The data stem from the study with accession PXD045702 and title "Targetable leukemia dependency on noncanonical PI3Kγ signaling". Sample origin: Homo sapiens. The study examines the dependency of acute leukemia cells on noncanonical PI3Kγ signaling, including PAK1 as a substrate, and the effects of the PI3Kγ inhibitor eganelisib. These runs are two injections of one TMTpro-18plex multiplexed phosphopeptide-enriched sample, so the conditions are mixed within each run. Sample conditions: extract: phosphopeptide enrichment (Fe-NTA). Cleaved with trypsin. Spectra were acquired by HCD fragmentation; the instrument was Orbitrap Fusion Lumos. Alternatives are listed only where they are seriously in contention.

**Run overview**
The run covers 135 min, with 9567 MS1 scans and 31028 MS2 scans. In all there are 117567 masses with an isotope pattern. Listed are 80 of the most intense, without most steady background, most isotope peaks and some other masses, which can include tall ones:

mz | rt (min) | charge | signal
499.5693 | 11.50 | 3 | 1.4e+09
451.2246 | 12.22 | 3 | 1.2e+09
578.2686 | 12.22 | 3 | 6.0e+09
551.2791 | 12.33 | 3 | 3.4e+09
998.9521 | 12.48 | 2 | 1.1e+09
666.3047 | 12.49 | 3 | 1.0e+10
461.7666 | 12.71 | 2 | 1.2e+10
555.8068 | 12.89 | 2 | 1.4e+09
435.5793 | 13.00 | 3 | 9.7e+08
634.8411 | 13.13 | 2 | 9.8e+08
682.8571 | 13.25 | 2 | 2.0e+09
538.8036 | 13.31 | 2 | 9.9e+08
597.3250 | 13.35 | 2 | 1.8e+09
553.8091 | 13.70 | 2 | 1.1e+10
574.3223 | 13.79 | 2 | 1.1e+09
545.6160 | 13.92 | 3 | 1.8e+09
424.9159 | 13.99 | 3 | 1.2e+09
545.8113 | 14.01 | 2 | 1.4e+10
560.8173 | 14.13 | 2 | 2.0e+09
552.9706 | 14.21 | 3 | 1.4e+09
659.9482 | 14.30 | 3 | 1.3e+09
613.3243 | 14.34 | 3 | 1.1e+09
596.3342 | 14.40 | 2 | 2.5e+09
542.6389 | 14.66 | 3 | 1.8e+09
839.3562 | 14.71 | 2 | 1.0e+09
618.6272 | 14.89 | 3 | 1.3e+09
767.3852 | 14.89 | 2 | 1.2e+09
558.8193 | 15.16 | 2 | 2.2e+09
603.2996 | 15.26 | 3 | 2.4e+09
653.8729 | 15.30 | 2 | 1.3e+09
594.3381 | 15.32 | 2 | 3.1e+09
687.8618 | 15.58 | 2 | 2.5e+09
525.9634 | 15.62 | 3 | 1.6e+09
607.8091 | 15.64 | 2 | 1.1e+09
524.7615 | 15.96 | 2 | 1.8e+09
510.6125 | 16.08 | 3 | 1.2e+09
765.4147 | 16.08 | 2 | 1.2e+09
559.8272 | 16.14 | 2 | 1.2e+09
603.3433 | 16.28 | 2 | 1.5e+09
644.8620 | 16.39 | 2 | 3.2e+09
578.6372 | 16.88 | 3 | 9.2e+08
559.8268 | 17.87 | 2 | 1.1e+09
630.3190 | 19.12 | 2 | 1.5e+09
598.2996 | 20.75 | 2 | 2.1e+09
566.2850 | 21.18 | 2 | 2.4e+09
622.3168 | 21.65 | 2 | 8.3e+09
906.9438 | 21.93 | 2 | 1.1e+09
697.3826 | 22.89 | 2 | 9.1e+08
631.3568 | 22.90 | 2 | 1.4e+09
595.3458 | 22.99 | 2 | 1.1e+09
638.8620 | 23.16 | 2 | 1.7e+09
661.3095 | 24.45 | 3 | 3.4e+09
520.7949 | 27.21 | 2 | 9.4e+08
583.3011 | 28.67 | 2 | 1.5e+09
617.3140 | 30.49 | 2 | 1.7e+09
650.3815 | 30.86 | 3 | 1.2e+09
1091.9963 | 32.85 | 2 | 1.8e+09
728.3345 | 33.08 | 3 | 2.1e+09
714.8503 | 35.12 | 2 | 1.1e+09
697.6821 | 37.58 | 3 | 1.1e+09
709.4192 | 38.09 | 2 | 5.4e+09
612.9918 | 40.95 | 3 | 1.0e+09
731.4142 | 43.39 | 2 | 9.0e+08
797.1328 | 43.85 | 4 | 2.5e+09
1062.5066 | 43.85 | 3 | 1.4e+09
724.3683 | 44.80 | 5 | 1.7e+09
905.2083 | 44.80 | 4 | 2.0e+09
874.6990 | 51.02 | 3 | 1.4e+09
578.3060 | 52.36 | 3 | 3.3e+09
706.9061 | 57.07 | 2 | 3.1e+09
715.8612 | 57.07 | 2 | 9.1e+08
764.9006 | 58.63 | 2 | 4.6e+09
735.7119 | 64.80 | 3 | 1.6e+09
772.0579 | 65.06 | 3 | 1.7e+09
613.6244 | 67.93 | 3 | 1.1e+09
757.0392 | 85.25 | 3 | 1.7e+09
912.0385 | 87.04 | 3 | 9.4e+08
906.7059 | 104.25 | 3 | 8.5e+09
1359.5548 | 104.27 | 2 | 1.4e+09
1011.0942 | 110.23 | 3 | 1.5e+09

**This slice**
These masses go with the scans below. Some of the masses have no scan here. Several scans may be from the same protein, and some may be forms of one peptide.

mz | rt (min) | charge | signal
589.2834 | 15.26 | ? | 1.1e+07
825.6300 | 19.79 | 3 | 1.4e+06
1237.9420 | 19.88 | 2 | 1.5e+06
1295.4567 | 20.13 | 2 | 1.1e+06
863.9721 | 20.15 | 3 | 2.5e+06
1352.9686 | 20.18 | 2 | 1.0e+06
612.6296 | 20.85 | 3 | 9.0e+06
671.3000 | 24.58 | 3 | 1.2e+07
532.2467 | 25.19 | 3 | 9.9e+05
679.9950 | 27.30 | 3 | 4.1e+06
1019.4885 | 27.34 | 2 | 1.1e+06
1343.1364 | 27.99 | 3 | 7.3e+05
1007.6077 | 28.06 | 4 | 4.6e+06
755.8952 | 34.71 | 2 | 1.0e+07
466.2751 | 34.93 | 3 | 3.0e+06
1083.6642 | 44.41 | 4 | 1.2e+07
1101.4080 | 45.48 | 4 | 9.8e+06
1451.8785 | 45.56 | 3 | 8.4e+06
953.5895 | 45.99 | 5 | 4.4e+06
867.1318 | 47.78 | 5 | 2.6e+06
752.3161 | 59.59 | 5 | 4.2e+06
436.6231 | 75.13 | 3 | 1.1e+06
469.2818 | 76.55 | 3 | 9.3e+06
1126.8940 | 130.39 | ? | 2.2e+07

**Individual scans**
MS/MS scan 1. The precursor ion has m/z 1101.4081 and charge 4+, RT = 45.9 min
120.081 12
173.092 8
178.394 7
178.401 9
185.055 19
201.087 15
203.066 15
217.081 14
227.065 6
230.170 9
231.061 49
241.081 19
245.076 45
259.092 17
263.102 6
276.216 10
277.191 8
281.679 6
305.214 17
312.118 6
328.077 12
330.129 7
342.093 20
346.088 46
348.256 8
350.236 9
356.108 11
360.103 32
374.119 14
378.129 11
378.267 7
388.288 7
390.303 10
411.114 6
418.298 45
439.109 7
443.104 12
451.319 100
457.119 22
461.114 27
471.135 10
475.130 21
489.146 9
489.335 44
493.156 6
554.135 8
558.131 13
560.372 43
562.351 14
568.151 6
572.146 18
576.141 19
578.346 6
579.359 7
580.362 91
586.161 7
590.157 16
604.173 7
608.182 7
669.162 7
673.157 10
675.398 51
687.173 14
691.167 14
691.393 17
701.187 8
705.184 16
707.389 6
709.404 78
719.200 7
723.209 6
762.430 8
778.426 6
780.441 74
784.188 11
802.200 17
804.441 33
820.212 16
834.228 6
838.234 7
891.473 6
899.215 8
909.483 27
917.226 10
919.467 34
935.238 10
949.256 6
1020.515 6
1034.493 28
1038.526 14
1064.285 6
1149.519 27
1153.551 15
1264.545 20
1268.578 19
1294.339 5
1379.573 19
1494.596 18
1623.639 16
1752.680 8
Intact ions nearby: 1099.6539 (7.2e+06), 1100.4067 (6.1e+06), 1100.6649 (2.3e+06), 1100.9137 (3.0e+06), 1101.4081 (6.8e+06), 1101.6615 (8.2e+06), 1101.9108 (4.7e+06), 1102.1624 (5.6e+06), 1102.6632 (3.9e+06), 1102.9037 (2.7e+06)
What it could be:
1. (tmtpro)-LAADEDDDDDDEEDDDEDDDDDDFDDEEAEEK(tmtpro)A (80%)
2. (tmtpro)-LAADEDDDDDDEEDDDEDDDDDDFDDEAEEEK(tmtpro)A (10%)
The order of two neighbouring residues is in doubt.
From: Nucleophosmin (NPM1, P06748), if the peptide is right
Fragments explained for the leading candidate:
780.441: y4
418.298: b1
489.335: b2
560.372: b3
675.398: b4
804.441: b5
919.467: b6
1034.493: b7
1149.519: b8
1264.545: b9
1379.573: b10
1494.596: b11
1623.639: b12
1752.680: b13
762.430: y4-H2O
390.303: a1
891.473: a6
312.118: internal EEA-H2O
330.129: internal EEA
342.093: internal DED-H2O
346.088: internal DDD
356.108: internal DEE-H2O
360.103: internal DED
374.119: internal DEE
378.129: internal DDF
461.114: internal DDDD
475.130: internal DEDD
489.146: internal DDEE
493.156: internal DDDF
691.393: internal EEK(tmtpro)
120.081: immonium F
305.214: cleaved tag

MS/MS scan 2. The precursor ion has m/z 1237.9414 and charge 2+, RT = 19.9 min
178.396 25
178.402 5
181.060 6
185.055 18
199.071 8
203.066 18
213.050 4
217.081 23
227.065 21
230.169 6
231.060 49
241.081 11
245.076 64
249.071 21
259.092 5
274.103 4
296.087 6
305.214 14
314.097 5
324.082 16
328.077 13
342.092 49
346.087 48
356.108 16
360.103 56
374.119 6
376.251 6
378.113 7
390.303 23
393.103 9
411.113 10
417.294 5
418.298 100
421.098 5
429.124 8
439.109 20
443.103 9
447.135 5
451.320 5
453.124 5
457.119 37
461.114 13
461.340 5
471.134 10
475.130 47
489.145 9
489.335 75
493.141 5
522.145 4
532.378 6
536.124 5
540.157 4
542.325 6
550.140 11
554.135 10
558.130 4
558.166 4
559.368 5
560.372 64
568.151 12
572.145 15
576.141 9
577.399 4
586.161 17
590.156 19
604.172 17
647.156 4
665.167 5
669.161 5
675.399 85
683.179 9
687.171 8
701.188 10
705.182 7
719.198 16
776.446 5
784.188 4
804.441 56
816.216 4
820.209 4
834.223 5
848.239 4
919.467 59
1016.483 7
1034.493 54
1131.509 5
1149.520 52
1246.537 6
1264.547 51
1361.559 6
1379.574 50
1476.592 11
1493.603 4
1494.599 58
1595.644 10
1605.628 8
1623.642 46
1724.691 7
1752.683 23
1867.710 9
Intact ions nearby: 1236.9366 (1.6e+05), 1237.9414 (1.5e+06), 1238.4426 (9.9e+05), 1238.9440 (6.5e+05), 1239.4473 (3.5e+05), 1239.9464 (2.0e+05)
What it could be:
1. (tmtpro)-LAADEDDDDDDEEDDDEDD (99%)
From: Nucleophosmin (NPM1, P06748)
Peaks accounted for:
249.071: y2
378.113: y3
493.141: y4
418.298: b1
489.335: b2
560.372: b3
675.399: b4
804.441: b5
919.467: b6
1034.493: b7
1149.520: b8
1264.547: b9
1379.574: b10
1494.599: b11
1623.642: b12
1752.683: b13
1867.710: b14
231.060: y2-H2O
360.103: y3-H2O
475.130: y4-H2O
590.156: y5-H2O
705.182: y6-H2O
834.223: y7-H2O
1016.483: b7-H2O
1131.509: b8-H2O
1246.537: b9-H2O
1361.559: b10-H2O
1476.592: b11-H2O
1605.628: b12-H2O
390.303: a1
461.340: a2
532.378: a3
776.446: a5
1595.644: a12
1724.691: a13
217.081: internal DE-CO
227.065: internal DE-H2O
241.081: internal EE-H2O
245.076: internal DE
259.092: internal EE
346.087: internal DDD
356.108: internal DEE-H2O
374.119: internal DEE
461.114: internal DDDD
489.145: internal DDEE
305.214: cleaved tag

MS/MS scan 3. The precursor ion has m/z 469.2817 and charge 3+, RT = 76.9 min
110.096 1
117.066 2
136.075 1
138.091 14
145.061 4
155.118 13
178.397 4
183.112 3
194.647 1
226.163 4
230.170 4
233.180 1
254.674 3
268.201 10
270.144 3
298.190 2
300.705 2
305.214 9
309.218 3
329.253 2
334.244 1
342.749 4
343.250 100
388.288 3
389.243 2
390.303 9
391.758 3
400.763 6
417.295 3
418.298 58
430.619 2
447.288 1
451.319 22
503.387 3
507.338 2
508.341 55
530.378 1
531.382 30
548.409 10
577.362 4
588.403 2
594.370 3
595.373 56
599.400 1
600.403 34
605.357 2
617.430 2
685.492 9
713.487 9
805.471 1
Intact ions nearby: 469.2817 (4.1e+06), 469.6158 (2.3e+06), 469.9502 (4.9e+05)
What it could be:
1. (tmtpro)-LLS(ph)ISGK(tmtpro) (70%)
2. (tmtpro)-LLS(ph)LSGK(tmtpro) (25%)
These differ only by I and L, which have the same mass.
From: Nucleophosmin (NPM1, P06748) (or a close relative)
Fragments explained for the leading candidate:
451.319: y1
226.163: y1^2
508.341: y2
254.674: y2^2
595.373: y3
298.190: y3^2
418.298: b1
531.382: b2
577.362: y3-H2O
389.243: y5-H3PO4^2
600.403: b3-H3PO4
713.487: b4-H3PO4
390.303: a1
503.387: a2
117.066: internal SG-CO
145.061: internal SG
305.214: cleaved tag

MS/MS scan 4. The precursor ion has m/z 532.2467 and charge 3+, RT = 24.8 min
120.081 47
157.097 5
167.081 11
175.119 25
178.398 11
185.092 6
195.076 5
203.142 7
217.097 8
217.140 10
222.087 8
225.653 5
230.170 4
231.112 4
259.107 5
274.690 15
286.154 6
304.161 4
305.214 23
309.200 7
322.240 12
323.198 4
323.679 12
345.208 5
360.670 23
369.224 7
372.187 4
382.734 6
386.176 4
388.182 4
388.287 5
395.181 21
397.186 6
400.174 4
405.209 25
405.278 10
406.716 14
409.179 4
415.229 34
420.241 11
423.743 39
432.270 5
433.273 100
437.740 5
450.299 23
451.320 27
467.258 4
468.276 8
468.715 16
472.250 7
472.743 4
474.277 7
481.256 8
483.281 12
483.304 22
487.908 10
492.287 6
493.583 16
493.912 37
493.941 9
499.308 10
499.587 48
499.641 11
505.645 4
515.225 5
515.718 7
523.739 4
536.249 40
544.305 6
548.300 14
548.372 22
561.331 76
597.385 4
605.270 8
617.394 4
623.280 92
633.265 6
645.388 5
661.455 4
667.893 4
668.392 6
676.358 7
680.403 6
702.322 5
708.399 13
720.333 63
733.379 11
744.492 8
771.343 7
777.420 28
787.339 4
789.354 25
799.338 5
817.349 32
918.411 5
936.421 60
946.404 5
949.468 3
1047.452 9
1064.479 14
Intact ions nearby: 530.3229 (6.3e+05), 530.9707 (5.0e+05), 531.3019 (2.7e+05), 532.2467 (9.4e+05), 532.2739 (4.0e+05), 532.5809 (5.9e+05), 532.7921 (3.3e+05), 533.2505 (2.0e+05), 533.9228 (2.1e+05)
What it could be:
1. (tmtpro)-QQFS(ph)PSMTER (99%)
From: E3 ubiquitin-protein ligase DTX3L (DTX3L, Q8TDB6)
Peaks accounted for:
175.119: y1
304.161: y2
405.209: y3
536.249: y4
623.280: y5
720.333: y6
360.670: y6^2
433.273: b1
561.331: b2
708.399: b3
388.182: y3-NH3
605.270: y5-H2O
702.322: y6-H2O
789.354: y7-H3PO4
395.181: y7-H3PO4^2
936.421: y8-H3PO4
468.715: y8-H3PO4^2
1064.479: y9-H3PO4
544.305: b2-NH3
777.420: b4-H3PO4
405.278: a1
680.403: a3
499.587: prec-H3PO4^3
157.097: internal PS-CO
167.081: internal PS-H2O
185.092: internal PS
120.081: immonium F
305.214: cleaved tag

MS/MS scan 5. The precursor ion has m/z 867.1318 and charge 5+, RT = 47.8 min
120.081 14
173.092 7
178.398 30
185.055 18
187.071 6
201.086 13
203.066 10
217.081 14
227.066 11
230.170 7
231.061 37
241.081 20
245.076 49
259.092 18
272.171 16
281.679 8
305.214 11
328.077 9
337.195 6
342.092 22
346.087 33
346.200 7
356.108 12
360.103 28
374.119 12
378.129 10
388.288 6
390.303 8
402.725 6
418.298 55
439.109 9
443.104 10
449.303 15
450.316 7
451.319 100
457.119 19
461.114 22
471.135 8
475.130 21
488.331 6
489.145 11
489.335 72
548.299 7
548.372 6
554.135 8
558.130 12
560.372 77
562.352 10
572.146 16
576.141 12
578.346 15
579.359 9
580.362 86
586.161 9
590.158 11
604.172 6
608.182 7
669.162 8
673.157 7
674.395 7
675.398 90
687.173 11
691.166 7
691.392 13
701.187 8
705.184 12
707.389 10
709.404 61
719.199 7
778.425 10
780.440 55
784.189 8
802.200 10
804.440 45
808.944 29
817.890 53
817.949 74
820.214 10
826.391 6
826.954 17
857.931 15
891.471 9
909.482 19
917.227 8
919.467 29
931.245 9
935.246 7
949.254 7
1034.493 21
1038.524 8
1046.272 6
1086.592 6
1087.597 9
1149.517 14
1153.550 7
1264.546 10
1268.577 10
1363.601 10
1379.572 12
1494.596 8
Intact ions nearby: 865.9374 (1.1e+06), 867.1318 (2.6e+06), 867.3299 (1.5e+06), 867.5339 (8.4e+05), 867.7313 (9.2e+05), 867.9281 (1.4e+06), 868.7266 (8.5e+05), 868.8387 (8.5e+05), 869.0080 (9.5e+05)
Against scan 2, this peptide measures about 1856.75 Da heavier. The peaks in common include that scan's b4, b5, b6, b7, b8, b9, b10 and b11.
What it could be:
1. (tmtpro)-LAADEDDDDDDEEDDDEDDDDDDFDDEEAEEK(tmtpro) (99%)
From: Nucleophosmin (NPM1, P06748)
Peaks accounted for:
451.319: y1
580.362: y2
709.404: y3
780.440: y4
909.482: y5
1038.524: y6
1153.550: y7
1268.577: y8
418.298: b1
489.335: b2
560.372: b3
675.398: b4
804.440: b5
919.467: b6
1034.493: b7
1149.517: b8
1264.546: b9
1379.572: b10
1494.596: b11
562.352: y2-H2O
281.679: y2-H2O^2
691.392: y3-H2O
346.200: y3-H2O^2
891.471: y5-H2O
390.303: a1
173.092: internal EA-CO
187.071: internal AD
201.086: internal EA
203.066: internal DD-CO
217.081: internal DE-CO
227.066: internal DE-H2O
231.061: internal DD
241.081: internal EE-H2O
245.076: internal DE
259.092: internal EE
342.092: internal DED-H2O
346.087: internal DDD
356.108: internal DEE-H2O
360.103: internal DED
374.119: internal DEE
378.129: internal DDF
461.114: internal DDDD
475.130: internal DEDD
489.145: internal DDEE
120.081: immonium F
305.214: cleaved tag

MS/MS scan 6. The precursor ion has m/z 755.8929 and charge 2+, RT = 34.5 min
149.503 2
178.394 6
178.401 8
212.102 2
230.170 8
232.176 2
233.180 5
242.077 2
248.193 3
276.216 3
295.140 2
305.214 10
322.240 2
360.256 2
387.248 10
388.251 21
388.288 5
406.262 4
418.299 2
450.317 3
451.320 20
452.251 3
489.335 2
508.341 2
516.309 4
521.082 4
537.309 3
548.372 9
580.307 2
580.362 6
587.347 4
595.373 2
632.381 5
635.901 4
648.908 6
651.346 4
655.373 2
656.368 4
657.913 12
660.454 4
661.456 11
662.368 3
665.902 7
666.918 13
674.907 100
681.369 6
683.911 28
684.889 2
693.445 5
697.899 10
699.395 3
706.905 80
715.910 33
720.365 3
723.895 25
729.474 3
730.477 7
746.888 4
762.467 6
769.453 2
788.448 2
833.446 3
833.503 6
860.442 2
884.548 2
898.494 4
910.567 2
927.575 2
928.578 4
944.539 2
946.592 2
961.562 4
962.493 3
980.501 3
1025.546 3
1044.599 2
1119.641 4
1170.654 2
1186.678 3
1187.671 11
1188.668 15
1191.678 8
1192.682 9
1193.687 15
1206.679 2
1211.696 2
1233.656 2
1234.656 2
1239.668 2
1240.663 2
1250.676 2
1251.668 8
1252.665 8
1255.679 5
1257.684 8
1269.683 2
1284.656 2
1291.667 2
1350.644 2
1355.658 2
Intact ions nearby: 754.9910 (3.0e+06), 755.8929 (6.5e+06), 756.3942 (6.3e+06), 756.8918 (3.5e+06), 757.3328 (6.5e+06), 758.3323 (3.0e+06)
What it could be:
1. (tmtpro)-M(ox)QAS(ph)IEK(tmtpro) (99%)
From: Nucleophosmin (NPM1, P06748)
Peaks accounted for:
451.320: y1
580.362: y2
693.445: y3
860.442: y4
452.251: b1
580.307: b2
651.346: b3
762.467: y4-H3PO4
833.503: y5-H3PO4
961.562: y6-H3PO4
516.309: b2-CH4SO
587.347: b3-CH4SO
720.365: b4-H3PO4
833.446: b5-H3PO4
962.493: b6-H3PO4
706.905: prec-H3PO4^2
723.895: prec-CH4SO^2
746.888: prec-H2O^2
305.214: cleaved tag

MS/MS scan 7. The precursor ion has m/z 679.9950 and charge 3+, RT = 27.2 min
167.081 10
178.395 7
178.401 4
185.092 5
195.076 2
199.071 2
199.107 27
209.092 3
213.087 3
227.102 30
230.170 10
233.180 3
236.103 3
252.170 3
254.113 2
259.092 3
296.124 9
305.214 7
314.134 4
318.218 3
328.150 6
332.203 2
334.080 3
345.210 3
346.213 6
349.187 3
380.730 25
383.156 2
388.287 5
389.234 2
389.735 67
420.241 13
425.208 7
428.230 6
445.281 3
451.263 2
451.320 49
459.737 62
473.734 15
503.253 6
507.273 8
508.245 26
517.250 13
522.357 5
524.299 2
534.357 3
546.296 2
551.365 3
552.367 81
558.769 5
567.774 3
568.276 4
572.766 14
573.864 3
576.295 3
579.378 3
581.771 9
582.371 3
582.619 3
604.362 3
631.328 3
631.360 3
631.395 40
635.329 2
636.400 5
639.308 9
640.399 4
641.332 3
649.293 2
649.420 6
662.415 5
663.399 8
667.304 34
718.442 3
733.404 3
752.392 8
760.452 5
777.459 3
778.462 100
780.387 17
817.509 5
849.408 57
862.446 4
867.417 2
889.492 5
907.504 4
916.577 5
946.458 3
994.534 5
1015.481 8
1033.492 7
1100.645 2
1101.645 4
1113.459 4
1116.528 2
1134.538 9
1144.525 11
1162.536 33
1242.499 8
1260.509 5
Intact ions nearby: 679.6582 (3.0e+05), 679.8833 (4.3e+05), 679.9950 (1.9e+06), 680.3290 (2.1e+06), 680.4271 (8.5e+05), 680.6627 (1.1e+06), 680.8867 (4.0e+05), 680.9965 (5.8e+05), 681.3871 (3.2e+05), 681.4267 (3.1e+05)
What it could be:
1. (tmtpro)-DSC(cam)IS(ph)PSEPETK(tmtpro) (99%)
From: E3 ubiquitin-protein ligase DTX3L (DTX3L, Q8TDB6)
Peaks accounted for:
451.320: y1
552.367: y2
778.462: y4
389.735: y4^2
907.504: y5
994.534: y6
546.296: y7^2
420.241: b1
507.273: b2
667.304: b3
780.387: b4
1260.509: b8
534.357: y2-H2O
663.399: y3-H2O
332.203: y3-H2O^2
760.452: y4-H2O
380.730: y4-H2O^2
889.492: y5-H2O
649.293: b3-H2O
849.408: b5-H3PO4
946.458: b6-H3PO4
1033.492: b7-H3PO4
1113.459: b7-H2O
1162.536: b8-H3PO4
1242.499: b8-H2O
639.308: a3
752.392: a4
167.081: internal PS-H2O
185.092: internal PS
199.107: internal EP-CO
209.092: internal EP-H2O
227.102: internal EP
296.124: internal PSE-H2O
314.134: internal PSE
328.150: internal PET
305.214: cleaved tag

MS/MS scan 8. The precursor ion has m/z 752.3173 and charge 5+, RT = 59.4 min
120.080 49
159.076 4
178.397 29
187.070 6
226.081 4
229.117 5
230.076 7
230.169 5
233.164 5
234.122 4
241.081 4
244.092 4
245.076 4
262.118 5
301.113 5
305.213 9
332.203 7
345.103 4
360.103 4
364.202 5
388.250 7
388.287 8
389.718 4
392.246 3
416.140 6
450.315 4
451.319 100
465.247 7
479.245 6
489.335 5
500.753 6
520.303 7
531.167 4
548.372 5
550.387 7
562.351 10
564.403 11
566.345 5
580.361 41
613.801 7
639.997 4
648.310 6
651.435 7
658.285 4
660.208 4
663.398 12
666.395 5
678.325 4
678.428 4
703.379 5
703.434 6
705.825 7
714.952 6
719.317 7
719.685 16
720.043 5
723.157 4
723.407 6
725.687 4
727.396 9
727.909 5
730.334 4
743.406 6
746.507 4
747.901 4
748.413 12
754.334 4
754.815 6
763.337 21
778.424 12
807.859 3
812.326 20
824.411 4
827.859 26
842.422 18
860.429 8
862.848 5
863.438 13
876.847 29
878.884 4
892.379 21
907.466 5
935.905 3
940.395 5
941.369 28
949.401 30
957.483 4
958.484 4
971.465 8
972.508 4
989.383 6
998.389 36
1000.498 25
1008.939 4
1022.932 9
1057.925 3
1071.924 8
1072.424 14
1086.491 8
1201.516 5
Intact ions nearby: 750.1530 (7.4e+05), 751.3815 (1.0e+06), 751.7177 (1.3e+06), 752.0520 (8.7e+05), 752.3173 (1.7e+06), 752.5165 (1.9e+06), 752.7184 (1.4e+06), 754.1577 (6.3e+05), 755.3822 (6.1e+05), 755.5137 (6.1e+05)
What it could be:
1. (tmtpro)-SQLDDHPES(ph)DDEENFIDANDDEDM(ox)EK(tmtpro) at M+1 (98%)
From: CCAAT/enhancer-binding protein zeta (CEBPZ, Q03701)
Peaks accounted for:
451.319: y1
580.361: y2
727.396: y3
364.202: y3^2
842.422: y4
971.465: y5
1086.491: y6
1201.516: y7
658.285: y8^2
807.859: y11^2
392.246: b1
520.303: b2
748.413: b4
863.438: b5
1000.498: b6
500.753: b6^2
613.801: b8^2
754.815: b10^2
812.326: b11^2
876.847: b12^2
941.369: b13^2
998.389: b14^2
1071.924: b15^2
562.351: y2-H2O
663.398: y3-CH4SO
332.203: y3-CH4SO^2
778.424: y4-CH4SO
824.411: y4-H2O
907.466: y5-CH4SO
648.310: b9-H3PO4^2
705.825: b10-H3PO4^2
763.337: b11-H3PO4^2
827.859: b12-H3PO4^2
892.379: b13-H3PO4^2
949.401: b14-H3PO4^2
989.383: b14-H2O^2
1022.932: b15-H3PO4^2
972.508: a6
159.076: internal DA-CO
187.070: internal DA
226.081: internal EN-H2O
229.117: internal LD
230.076: internal ND
234.122: internal NF-CO
244.092: internal EN
245.076: internal DE
262.118: internal NF
301.113: internal DAN
345.103: internal NDD
360.103: internal DDE
416.140: internal DAND
120.080: immonium F
305.213: cleaved tag
1072.424: b15^2 isotope

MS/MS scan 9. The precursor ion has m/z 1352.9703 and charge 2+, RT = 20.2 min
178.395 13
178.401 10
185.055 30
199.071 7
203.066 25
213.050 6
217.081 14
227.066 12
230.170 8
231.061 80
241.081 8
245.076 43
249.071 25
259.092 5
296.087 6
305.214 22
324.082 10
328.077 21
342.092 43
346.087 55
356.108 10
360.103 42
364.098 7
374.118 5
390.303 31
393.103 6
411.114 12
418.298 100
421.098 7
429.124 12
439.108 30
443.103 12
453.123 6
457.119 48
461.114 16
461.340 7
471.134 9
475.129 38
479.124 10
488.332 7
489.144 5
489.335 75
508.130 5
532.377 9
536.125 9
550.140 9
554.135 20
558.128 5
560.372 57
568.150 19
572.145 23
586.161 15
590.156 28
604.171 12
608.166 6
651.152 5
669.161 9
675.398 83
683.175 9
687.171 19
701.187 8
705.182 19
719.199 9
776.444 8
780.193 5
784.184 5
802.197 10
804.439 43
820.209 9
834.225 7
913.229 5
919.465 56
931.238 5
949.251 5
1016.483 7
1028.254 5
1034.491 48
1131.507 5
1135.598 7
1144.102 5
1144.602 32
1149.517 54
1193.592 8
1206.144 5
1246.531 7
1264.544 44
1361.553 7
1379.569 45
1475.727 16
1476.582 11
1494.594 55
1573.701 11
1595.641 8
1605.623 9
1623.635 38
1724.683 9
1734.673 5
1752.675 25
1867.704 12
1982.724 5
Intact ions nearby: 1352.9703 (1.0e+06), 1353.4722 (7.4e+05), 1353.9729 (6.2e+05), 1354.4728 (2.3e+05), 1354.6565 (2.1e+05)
Compared with scan 2, this peptide measures about 230.06 Da heavier. Shared peaks include that scan's b8, b9, b10, b11, b12, b13, b14 and y2. Moved by the same mass: scan 2's y3 to 608.166 (y5 here).
What it could be:
1. (tmtpro)-LAADEDDDDDDEEDDDEDDDD (99%)
From: Nucleophosmin (NPM1, P06748)
Peaks accounted for:
249.071: y2
364.098: y3
479.124: y4
608.166: y5
418.298: b1
489.335: b2
560.372: b3
675.398: b4
804.439: b5
919.465: b6
1034.491: b7
1149.517: b8
1264.544: b9
1379.569: b10
1494.594: b11
1623.635: b12
1752.675: b13
1867.704: b14
1982.724: b15
231.061: y2-H2O
346.087: y3-H2O
461.114: y4-H2O
590.156: y5-H2O
705.182: y6-H2O
820.209: y7-H2O
1016.483: b7-H2O
1131.507: b8-H2O
1246.531: b9-H2O
1361.553: b10-H2O
1476.582: b11-H2O
1605.623: b12-H2O
1734.673: b13-H2O
390.303: a1
461.340: a2
532.377: a3
776.444: a5
1595.641: a12
1724.683: a13
217.081: internal DE-CO
227.066: internal DE-H2O
241.081: internal EE-H2O
245.076: internal DE
259.092: internal EE
342.092: internal DED-H2O
356.108: internal DEE-H2O
360.103: internal DED
374.118: internal DEE
475.129: internal DEDD
489.144: internal DDEE
305.214: cleaved tag

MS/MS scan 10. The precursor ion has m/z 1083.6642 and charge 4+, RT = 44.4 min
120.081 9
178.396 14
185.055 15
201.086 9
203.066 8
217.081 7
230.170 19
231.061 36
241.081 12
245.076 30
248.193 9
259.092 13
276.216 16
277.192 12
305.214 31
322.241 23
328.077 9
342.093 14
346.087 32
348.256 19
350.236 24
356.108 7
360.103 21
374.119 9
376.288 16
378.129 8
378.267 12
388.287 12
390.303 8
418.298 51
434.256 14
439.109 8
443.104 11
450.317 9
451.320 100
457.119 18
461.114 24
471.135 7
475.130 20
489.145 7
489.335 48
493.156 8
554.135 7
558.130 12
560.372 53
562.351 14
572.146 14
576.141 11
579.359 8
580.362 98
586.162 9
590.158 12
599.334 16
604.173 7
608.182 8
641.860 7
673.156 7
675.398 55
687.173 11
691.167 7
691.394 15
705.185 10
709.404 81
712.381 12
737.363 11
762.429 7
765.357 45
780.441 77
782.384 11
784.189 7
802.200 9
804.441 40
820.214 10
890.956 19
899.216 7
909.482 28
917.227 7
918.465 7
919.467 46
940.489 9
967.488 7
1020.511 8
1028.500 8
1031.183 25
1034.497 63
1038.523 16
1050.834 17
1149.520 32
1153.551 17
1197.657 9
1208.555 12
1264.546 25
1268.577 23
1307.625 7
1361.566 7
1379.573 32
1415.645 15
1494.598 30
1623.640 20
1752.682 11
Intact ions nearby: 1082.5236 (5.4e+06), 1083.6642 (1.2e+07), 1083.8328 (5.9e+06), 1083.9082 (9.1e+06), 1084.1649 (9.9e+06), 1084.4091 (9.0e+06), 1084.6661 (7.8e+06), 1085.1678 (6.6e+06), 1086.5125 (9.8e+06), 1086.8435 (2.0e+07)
The same neutral mass as scan 5, in a different charge state, but 3 min earlier. Recurring here: scan 5's y1, y2, y3, y4, y5, y6, y7 and y8.
What it could be:
1. (tmtpro)-LAADEDDDDDDEEDDDEDDDDDDFDDEEAEEK(tmtpro) (99%)
From: Nucleophosmin (NPM1, P06748)
Peaks accounted for:
451.320: y1
580.362: y2
709.404: y3
780.441: y4
909.482: y5
1038.523: y6
1153.551: y7
1268.577: y8
1415.645: y9
418.298: b1
489.335: b2
560.372: b3
675.398: b4
804.441: b5
919.467: b6
1034.497: b7
1149.520: b8
1264.546: b9
1379.573: b10
1494.598: b11
1623.640: b12
1752.682: b13
562.351: y2-H2O
691.394: y3-H2O
762.429: y4-H2O
1020.511: y6-H2O
1361.566: b10-H2O
390.303: a1
201.086: internal EA
203.066: internal DD-CO
217.081: internal DE-CO
231.061: internal DD
241.081: internal EE-H2O
245.076: internal DE
259.092: internal EE
342.093: internal DED-H2O
346.087: internal DDD
356.108: internal DEE-H2O
360.103: internal DED
374.119: internal DEE
378.129: internal DDF
461.114: internal DDDD
475.130: internal DEDD
489.145: internal DDEE
493.156: internal DDDF
120.081: immonium F
305.214: cleaved tag

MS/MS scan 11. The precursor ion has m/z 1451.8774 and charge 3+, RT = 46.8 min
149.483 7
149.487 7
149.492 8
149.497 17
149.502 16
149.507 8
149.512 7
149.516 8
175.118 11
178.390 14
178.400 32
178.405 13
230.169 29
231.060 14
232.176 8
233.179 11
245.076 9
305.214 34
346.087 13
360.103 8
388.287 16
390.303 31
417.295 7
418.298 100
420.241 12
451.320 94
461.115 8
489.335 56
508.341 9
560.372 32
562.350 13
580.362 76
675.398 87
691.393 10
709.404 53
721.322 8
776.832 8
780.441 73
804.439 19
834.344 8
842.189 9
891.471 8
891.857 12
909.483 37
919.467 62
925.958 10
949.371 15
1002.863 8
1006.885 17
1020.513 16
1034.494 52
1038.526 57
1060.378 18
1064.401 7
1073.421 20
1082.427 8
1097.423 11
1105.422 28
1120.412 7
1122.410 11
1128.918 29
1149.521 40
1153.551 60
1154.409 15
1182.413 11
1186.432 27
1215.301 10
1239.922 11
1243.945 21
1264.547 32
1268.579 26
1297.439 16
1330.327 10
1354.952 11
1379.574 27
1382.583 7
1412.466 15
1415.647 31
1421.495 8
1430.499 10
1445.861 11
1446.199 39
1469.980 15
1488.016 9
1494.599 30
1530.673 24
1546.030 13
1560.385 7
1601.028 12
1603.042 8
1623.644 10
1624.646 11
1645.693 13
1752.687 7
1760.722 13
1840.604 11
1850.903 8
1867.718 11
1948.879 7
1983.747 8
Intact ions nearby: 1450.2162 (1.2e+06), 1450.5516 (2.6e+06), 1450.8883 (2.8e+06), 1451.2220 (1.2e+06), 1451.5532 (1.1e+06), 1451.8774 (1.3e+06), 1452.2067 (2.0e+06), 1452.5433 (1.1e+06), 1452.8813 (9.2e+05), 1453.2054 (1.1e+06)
What it could be: none found

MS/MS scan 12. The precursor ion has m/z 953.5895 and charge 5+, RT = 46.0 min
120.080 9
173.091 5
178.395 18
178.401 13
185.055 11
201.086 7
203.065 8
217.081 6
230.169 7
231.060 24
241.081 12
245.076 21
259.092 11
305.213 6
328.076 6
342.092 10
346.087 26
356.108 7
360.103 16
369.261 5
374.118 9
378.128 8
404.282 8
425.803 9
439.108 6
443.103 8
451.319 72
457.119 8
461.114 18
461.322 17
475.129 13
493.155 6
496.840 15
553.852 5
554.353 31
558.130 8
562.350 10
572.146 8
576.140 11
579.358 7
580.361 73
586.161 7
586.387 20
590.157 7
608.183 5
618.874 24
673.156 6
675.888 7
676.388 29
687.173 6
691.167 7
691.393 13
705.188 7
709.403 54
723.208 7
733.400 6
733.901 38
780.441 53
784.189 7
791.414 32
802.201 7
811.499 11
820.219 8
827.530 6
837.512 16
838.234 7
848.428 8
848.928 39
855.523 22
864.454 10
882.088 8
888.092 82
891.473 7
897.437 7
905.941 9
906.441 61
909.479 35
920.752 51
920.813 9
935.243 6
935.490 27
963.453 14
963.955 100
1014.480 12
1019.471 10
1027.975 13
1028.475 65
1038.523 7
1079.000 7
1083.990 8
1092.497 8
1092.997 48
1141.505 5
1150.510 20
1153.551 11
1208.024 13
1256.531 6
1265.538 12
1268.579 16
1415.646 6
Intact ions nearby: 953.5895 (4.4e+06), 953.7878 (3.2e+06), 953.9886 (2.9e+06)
Relative to scan 10, this peptide measures about 432.28 Da heavier. Shared peaks include that scan's y2, y3, y4, y5, y6, y7, y8 and y9.
What it could be:
1. (tmtpro)-K(tmtpro)LAADEDDDDDDEEDDDEDDDDDDFDDEEAEEK(tmtpro) (99%)
From: Nucleophosmin (NPM1, P06748)
Peaks accounted for:
451.319: y1
580.361: y2
709.403: y3
780.441: y4
909.479: y5
1038.523: y6
1153.551: y7
1268.579: y8
1415.646: y9
369.261: b1^2
425.803: b2^2
461.322: b3^2
496.840: b4^2
554.353: b5^2
618.874: b6^2
676.388: b7^2
733.901: b8^2
791.414: b9^2
848.928: b10^2
906.441: b11^2
963.955: b12^2
1028.475: b13^2
1092.997: b14^2
1150.510: b15^2
1208.024: b16^2
1265.538: b17^2
562.350: y2-H2O
691.393: y3-H2O
891.473: y5-H2O
897.437: b11-H2O^2
1019.471: b13-H2O^2
1083.990: b14-H2O^2
1141.505: b15-H2O^2
1256.531: b17-H2O^2
173.091: internal EA-CO
201.086: internal EA
203.065: internal DD-CO
217.081: internal DE-CO
231.060: internal DD
241.081: internal EE-H2O
245.076: internal DE
259.092: internal EE
342.092: internal DED-H2O
346.087: internal DDD
356.108: internal DEE-H2O
360.103: internal DED
374.118: internal DEE
378.128: internal DDF
461.114: internal DDDD
475.129: internal DEDD
493.155: internal DDDF
120.080: immonium F
305.213: cleaved tag

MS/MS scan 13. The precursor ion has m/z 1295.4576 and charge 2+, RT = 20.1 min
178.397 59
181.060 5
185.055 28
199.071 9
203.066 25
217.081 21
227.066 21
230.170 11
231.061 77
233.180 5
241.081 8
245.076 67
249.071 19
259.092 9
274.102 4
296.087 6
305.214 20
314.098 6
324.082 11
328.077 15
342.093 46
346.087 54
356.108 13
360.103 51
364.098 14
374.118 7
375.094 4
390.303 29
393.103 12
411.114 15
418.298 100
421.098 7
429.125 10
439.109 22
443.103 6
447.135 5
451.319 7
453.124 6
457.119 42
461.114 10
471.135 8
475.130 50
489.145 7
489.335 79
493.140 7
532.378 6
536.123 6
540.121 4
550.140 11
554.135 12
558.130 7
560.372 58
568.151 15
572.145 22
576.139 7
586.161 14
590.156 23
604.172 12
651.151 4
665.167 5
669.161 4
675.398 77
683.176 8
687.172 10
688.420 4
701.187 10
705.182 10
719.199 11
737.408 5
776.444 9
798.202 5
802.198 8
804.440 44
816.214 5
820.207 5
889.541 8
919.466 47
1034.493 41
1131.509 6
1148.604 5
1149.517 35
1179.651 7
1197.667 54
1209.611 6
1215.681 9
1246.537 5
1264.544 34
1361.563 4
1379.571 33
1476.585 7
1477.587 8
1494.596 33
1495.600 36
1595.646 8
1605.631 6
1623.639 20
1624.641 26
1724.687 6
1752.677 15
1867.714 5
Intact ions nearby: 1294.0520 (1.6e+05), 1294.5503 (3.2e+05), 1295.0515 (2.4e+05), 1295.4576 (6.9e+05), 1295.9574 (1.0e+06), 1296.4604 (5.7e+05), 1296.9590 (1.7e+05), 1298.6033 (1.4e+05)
Against scan 9, this peptide measures about 115.03 Da lighter. The peaks in common include scan 9's b9, b10, b11, b12, b13, b14, y2 and y3. Shifted by that mass: scan 9's y5 to 493.140 (y4 here).
What it could be:
1. (tmtpro)-LAADEDDDDDDEEDDDEDDD (99%)
From: Nucleophosmin (NPM1, P06748)
Peaks accounted for:
249.071: y2
364.098: y3
493.140: y4
418.298: b1
489.335: b2
560.372: b3
675.398: b4
804.440: b5
919.466: b6
1034.493: b7
1149.517: b8
1264.544: b9
1379.571: b10
1494.596: b11
1623.639: b12
1752.677: b13
1867.714: b14
231.061: y2-H2O
346.087: y3-H2O
475.130: y4-H2O
590.156: y5-H2O
705.182: y6-H2O
820.207: y7-H2O
1131.509: b8-H2O
1246.537: b9-H2O
1361.563: b10-H2O
1476.585: b11-H2O
1605.631: b12-H2O
390.303: a1
532.378: a3
776.444: a5
1595.646: a12
1724.687: a13
217.081: internal DE-CO
227.066: internal DE-H2O
241.081: internal EE-H2O
245.076: internal DE
259.092: internal EE
342.093: internal DED-H2O
356.108: internal DEE-H2O
360.103: internal DED
374.118: internal DEE
461.114: internal DDDD
489.145: internal DDEE
305.214: cleaved tag
1477.587: b11-H2O isotope
1495.600: b11 isotope
1624.641: b12 isotope

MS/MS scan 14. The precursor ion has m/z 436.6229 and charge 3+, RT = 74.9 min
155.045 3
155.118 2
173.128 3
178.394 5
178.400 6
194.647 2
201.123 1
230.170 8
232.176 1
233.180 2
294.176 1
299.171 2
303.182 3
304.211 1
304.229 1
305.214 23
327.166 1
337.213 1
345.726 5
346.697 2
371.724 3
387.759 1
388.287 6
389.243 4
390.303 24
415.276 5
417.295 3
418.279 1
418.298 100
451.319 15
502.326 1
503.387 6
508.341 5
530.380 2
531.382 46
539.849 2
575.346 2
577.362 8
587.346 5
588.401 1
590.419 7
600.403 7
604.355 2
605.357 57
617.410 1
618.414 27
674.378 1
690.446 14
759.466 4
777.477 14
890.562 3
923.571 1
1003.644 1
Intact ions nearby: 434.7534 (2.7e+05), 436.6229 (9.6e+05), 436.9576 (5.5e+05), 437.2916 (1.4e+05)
What it could be:
1. (tmtpro)-LLSIS(-h2o)GK(tmtpro) (80%)
2. (tmtpro)-LLSLS(-h2o)GK(tmtpro) (10%)
3. another sequence or form (10%)
These differ only by I and L, which have the same mass.
From: Nucleophosmin (NPM1, P06748) (or a close relative)
Fragments explained for the leading candidate:
451.319: y1
508.341: y2
577.362: y3
690.446: y4
345.726: y4^2
777.477: y5
389.243: y5^2
890.562: y6
418.298: b1
531.382: b2
618.414: b3
337.213: y4-NH3^2
759.466: y5-H2O
600.403: b3-H2O
390.303: a1
503.387: a2
590.419: a3
173.128: internal LS-CO
201.123: internal LS
327.166: internal SIS(-h2o)G
305.214: cleaved tag

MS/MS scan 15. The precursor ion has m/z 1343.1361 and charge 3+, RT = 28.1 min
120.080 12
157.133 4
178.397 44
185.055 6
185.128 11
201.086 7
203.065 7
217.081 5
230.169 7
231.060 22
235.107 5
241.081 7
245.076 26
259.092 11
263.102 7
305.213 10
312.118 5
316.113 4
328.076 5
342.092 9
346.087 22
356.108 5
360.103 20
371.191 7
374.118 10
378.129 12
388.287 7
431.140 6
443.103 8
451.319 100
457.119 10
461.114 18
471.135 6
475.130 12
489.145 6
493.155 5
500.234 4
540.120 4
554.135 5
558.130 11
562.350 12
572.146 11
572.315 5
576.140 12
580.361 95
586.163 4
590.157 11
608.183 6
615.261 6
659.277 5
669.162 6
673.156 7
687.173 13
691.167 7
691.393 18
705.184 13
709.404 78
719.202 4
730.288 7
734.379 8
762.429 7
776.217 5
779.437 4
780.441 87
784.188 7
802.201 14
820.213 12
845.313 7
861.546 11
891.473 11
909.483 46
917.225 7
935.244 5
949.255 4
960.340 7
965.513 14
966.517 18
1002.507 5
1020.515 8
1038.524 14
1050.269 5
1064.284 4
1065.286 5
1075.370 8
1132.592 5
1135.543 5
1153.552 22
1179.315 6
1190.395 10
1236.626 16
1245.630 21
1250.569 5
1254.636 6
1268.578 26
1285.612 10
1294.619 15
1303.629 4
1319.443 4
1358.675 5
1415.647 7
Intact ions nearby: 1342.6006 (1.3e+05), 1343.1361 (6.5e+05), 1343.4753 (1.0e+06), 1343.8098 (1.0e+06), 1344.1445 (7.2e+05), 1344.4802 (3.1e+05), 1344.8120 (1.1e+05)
Relative to scan 5, the neutral mass is about 304.24 Da lighter. Shared peaks include that scan's y1, y2, y3, y4, y5, y6, y7 and y8.
What it could be:
1. LAADEDDDDDDEEDDDEDDDDDDFDDEEAEEK(tmtpro) (99%)
From: Nucleophosmin (NPM1, P06748)
Peaks accounted for:
451.319: y1
580.361: y2
709.404: y3
780.441: y4
909.483: y5
1038.524: y6
1153.552: y7
1268.578: y8
1415.647: y9
185.128: b2
371.191: b4
500.234: b5
615.261: b6
730.288: b7
845.313: b8
960.340: b9
1075.370: b10
1190.395: b11
1319.443: b12
562.350: y2-H2O
691.393: y3-H2O
762.429: y4-H2O
891.473: y5-H2O
1020.515: y6-H2O
1135.543: y7-H2O
1250.569: y8-H2O
157.133: a2
201.086: internal EA
203.065: internal DD-CO
217.081: internal DE-CO
231.060: internal DD
235.107: internal DF-CO
241.081: internal EE-H2O
245.076: internal DE
259.092: internal EE
263.102: internal DF
316.113: internal ADE
342.092: internal DED-H2O
346.087: internal DDD
356.108: internal DEE-H2O
360.103: internal DED
374.118: internal DEE
378.129: internal DDF
431.140: internal ADED
461.114: internal DDDD
475.130: internal DEDD
489.145: internal DDEE
493.155: internal DDDF
120.080: immonium F
305.213: cleaved tag

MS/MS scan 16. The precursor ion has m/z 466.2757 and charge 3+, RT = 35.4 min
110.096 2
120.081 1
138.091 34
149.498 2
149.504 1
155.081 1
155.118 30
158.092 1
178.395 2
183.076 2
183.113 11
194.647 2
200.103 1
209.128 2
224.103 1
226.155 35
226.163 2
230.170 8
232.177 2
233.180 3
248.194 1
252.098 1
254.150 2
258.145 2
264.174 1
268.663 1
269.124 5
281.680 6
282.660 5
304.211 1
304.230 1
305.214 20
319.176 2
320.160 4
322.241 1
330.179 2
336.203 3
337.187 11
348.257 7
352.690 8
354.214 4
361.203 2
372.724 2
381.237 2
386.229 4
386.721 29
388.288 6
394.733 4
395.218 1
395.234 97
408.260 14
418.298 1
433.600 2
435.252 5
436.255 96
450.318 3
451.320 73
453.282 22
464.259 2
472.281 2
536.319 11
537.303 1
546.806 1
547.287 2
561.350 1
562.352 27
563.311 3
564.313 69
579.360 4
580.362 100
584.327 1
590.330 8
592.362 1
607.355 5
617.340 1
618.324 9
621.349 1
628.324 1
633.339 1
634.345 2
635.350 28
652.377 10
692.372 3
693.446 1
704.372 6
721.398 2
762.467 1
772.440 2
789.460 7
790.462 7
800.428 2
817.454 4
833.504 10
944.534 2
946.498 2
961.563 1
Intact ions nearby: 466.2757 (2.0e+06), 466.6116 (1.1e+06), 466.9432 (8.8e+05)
Compared with scan 6, this peptide measures about 113.97 Da lighter. Recurring here: that scan's y1, y2 and y3.
What it could be:
1. (tmtpro)-MQAS(-h2o)IEK(tmtpro) (90%)
From: Nucleophosmin (NPM1, P06748)
Peaks accounted for:
451.320: y1
226.163: y1^2
580.362: y2
693.446: y3
762.467: y4
833.504: y5
961.563: y6
436.255: b1
564.313: b2
635.350: b3
704.372: b4
817.454: b5
946.498: b6
562.352: y2-H2O
281.680: y2-H2O^2
944.534: y6-NH3
472.281: y6-H2O^2
547.287: b2-NH3
617.340: b3-H2O
618.324: b3-NH3
800.428: b5-NH3
408.260: a1
536.319: a2
607.355: a3
789.460: a5
155.118: internal S(-h2o)I-CO
183.113: internal S(-h2o)I
200.103: internal QA
254.150: internal AS(-h2o)I
269.124: internal QAS(-h2o)
305.214: cleaved tag
790.462: a5 isotope

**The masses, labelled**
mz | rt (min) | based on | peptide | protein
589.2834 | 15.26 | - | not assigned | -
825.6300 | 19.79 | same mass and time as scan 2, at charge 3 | (tmtpro)-LAADEDDDDDDEEDDDEDD | NPM1
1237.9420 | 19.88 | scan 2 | (tmtpro)-LAADEDDDDDDEEDDDEDD | NPM1
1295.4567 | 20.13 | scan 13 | (tmtpro)-LAADEDDDDDDEEDDDEDDD | NPM1
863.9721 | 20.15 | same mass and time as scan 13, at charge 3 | (tmtpro)-LAADEDDDDDDEEDDDEDDD | NPM1
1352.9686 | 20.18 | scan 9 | (tmtpro)-LAADEDDDDDDEEDDDEDDDD | NPM1
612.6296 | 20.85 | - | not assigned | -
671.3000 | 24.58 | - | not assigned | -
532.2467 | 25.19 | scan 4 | (tmtpro)-QQFS(ph)PSMTER | DTX3L
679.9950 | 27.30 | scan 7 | (tmtpro)-DSC(cam)IS(ph)PSEPETK(tmtpro) | DTX3L
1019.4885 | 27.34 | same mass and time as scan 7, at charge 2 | (tmtpro)-DSC(cam)IS(ph)PSEPETK(tmtpro) | DTX3L
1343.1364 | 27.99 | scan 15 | LAADEDDDDDDEEDDDEDDDDDDFDDEEAEEK(tmtpro) | NPM1
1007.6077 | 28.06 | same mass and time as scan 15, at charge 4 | LAADEDDDDDDEEDDDEDDDDDDFDDEEAEEK(tmtpro) | NPM1
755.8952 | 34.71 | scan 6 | (tmtpro)-M(ox)QAS(ph)IEK(tmtpro) | NPM1
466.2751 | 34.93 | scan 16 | (tmtpro)-MQAS(-h2o)IEK(tmtpro) | NPM1
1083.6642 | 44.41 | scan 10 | (tmtpro)-LAADEDDDDDDEEDDDEDDDDDDFDDEEAEEK(tmtpro) | NPM1
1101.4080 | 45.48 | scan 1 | (tmtpro)-LAADEDDDDDDEEDDDEDDDDDDFDDEEAEEK(tmtpro)A (uncertain) | NPM1, if the peptide is right
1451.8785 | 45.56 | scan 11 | not assigned | -
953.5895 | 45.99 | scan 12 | (tmtpro)-K(tmtpro)LAADEDDDDDDEEDDDEDDDDDDFDDEEAEEK(tmtpro) | NPM1
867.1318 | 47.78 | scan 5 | (tmtpro)-LAADEDDDDDDEEDDDEDDDDDDFDDEEAEEK(tmtpro) | NPM1
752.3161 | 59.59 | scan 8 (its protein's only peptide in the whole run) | (tmtpro)-SQLDDHPES(ph)DDEENFIDANDDEDM(ox)EK(tmtpro) at M+1 | CEBPZ (rests on one peptide)
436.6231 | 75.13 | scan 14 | (tmtpro)-LLSIS(-h2o)GK(tmtpro) (I or L uncertain) | NPM1 (or a close relative)
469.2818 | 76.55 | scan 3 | (tmtpro)-LLS(ph)ISGK(tmtpro) (I or L uncertain) | NPM1 (or a close relative)
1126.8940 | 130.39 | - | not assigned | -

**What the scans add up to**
- Scans 2, 3, 5, 6, 9, 10, 12, 13, 14, 15 and 16: 7 peptides of Nucleophosmin (NPM1, P06748). These scans cover residues 135-141, 157-189 and 251-257 of its 294 residues. 1 of the peptides could also come from a close relative. Scan 1 may belong here too.
- Scans 4 and 7: 2 peptides of E3 ubiquitin-protein ligase DTX3L (DTX3L, Q8TDB6). These scans cover residues 199-208 and 217-228 of its 740 residues.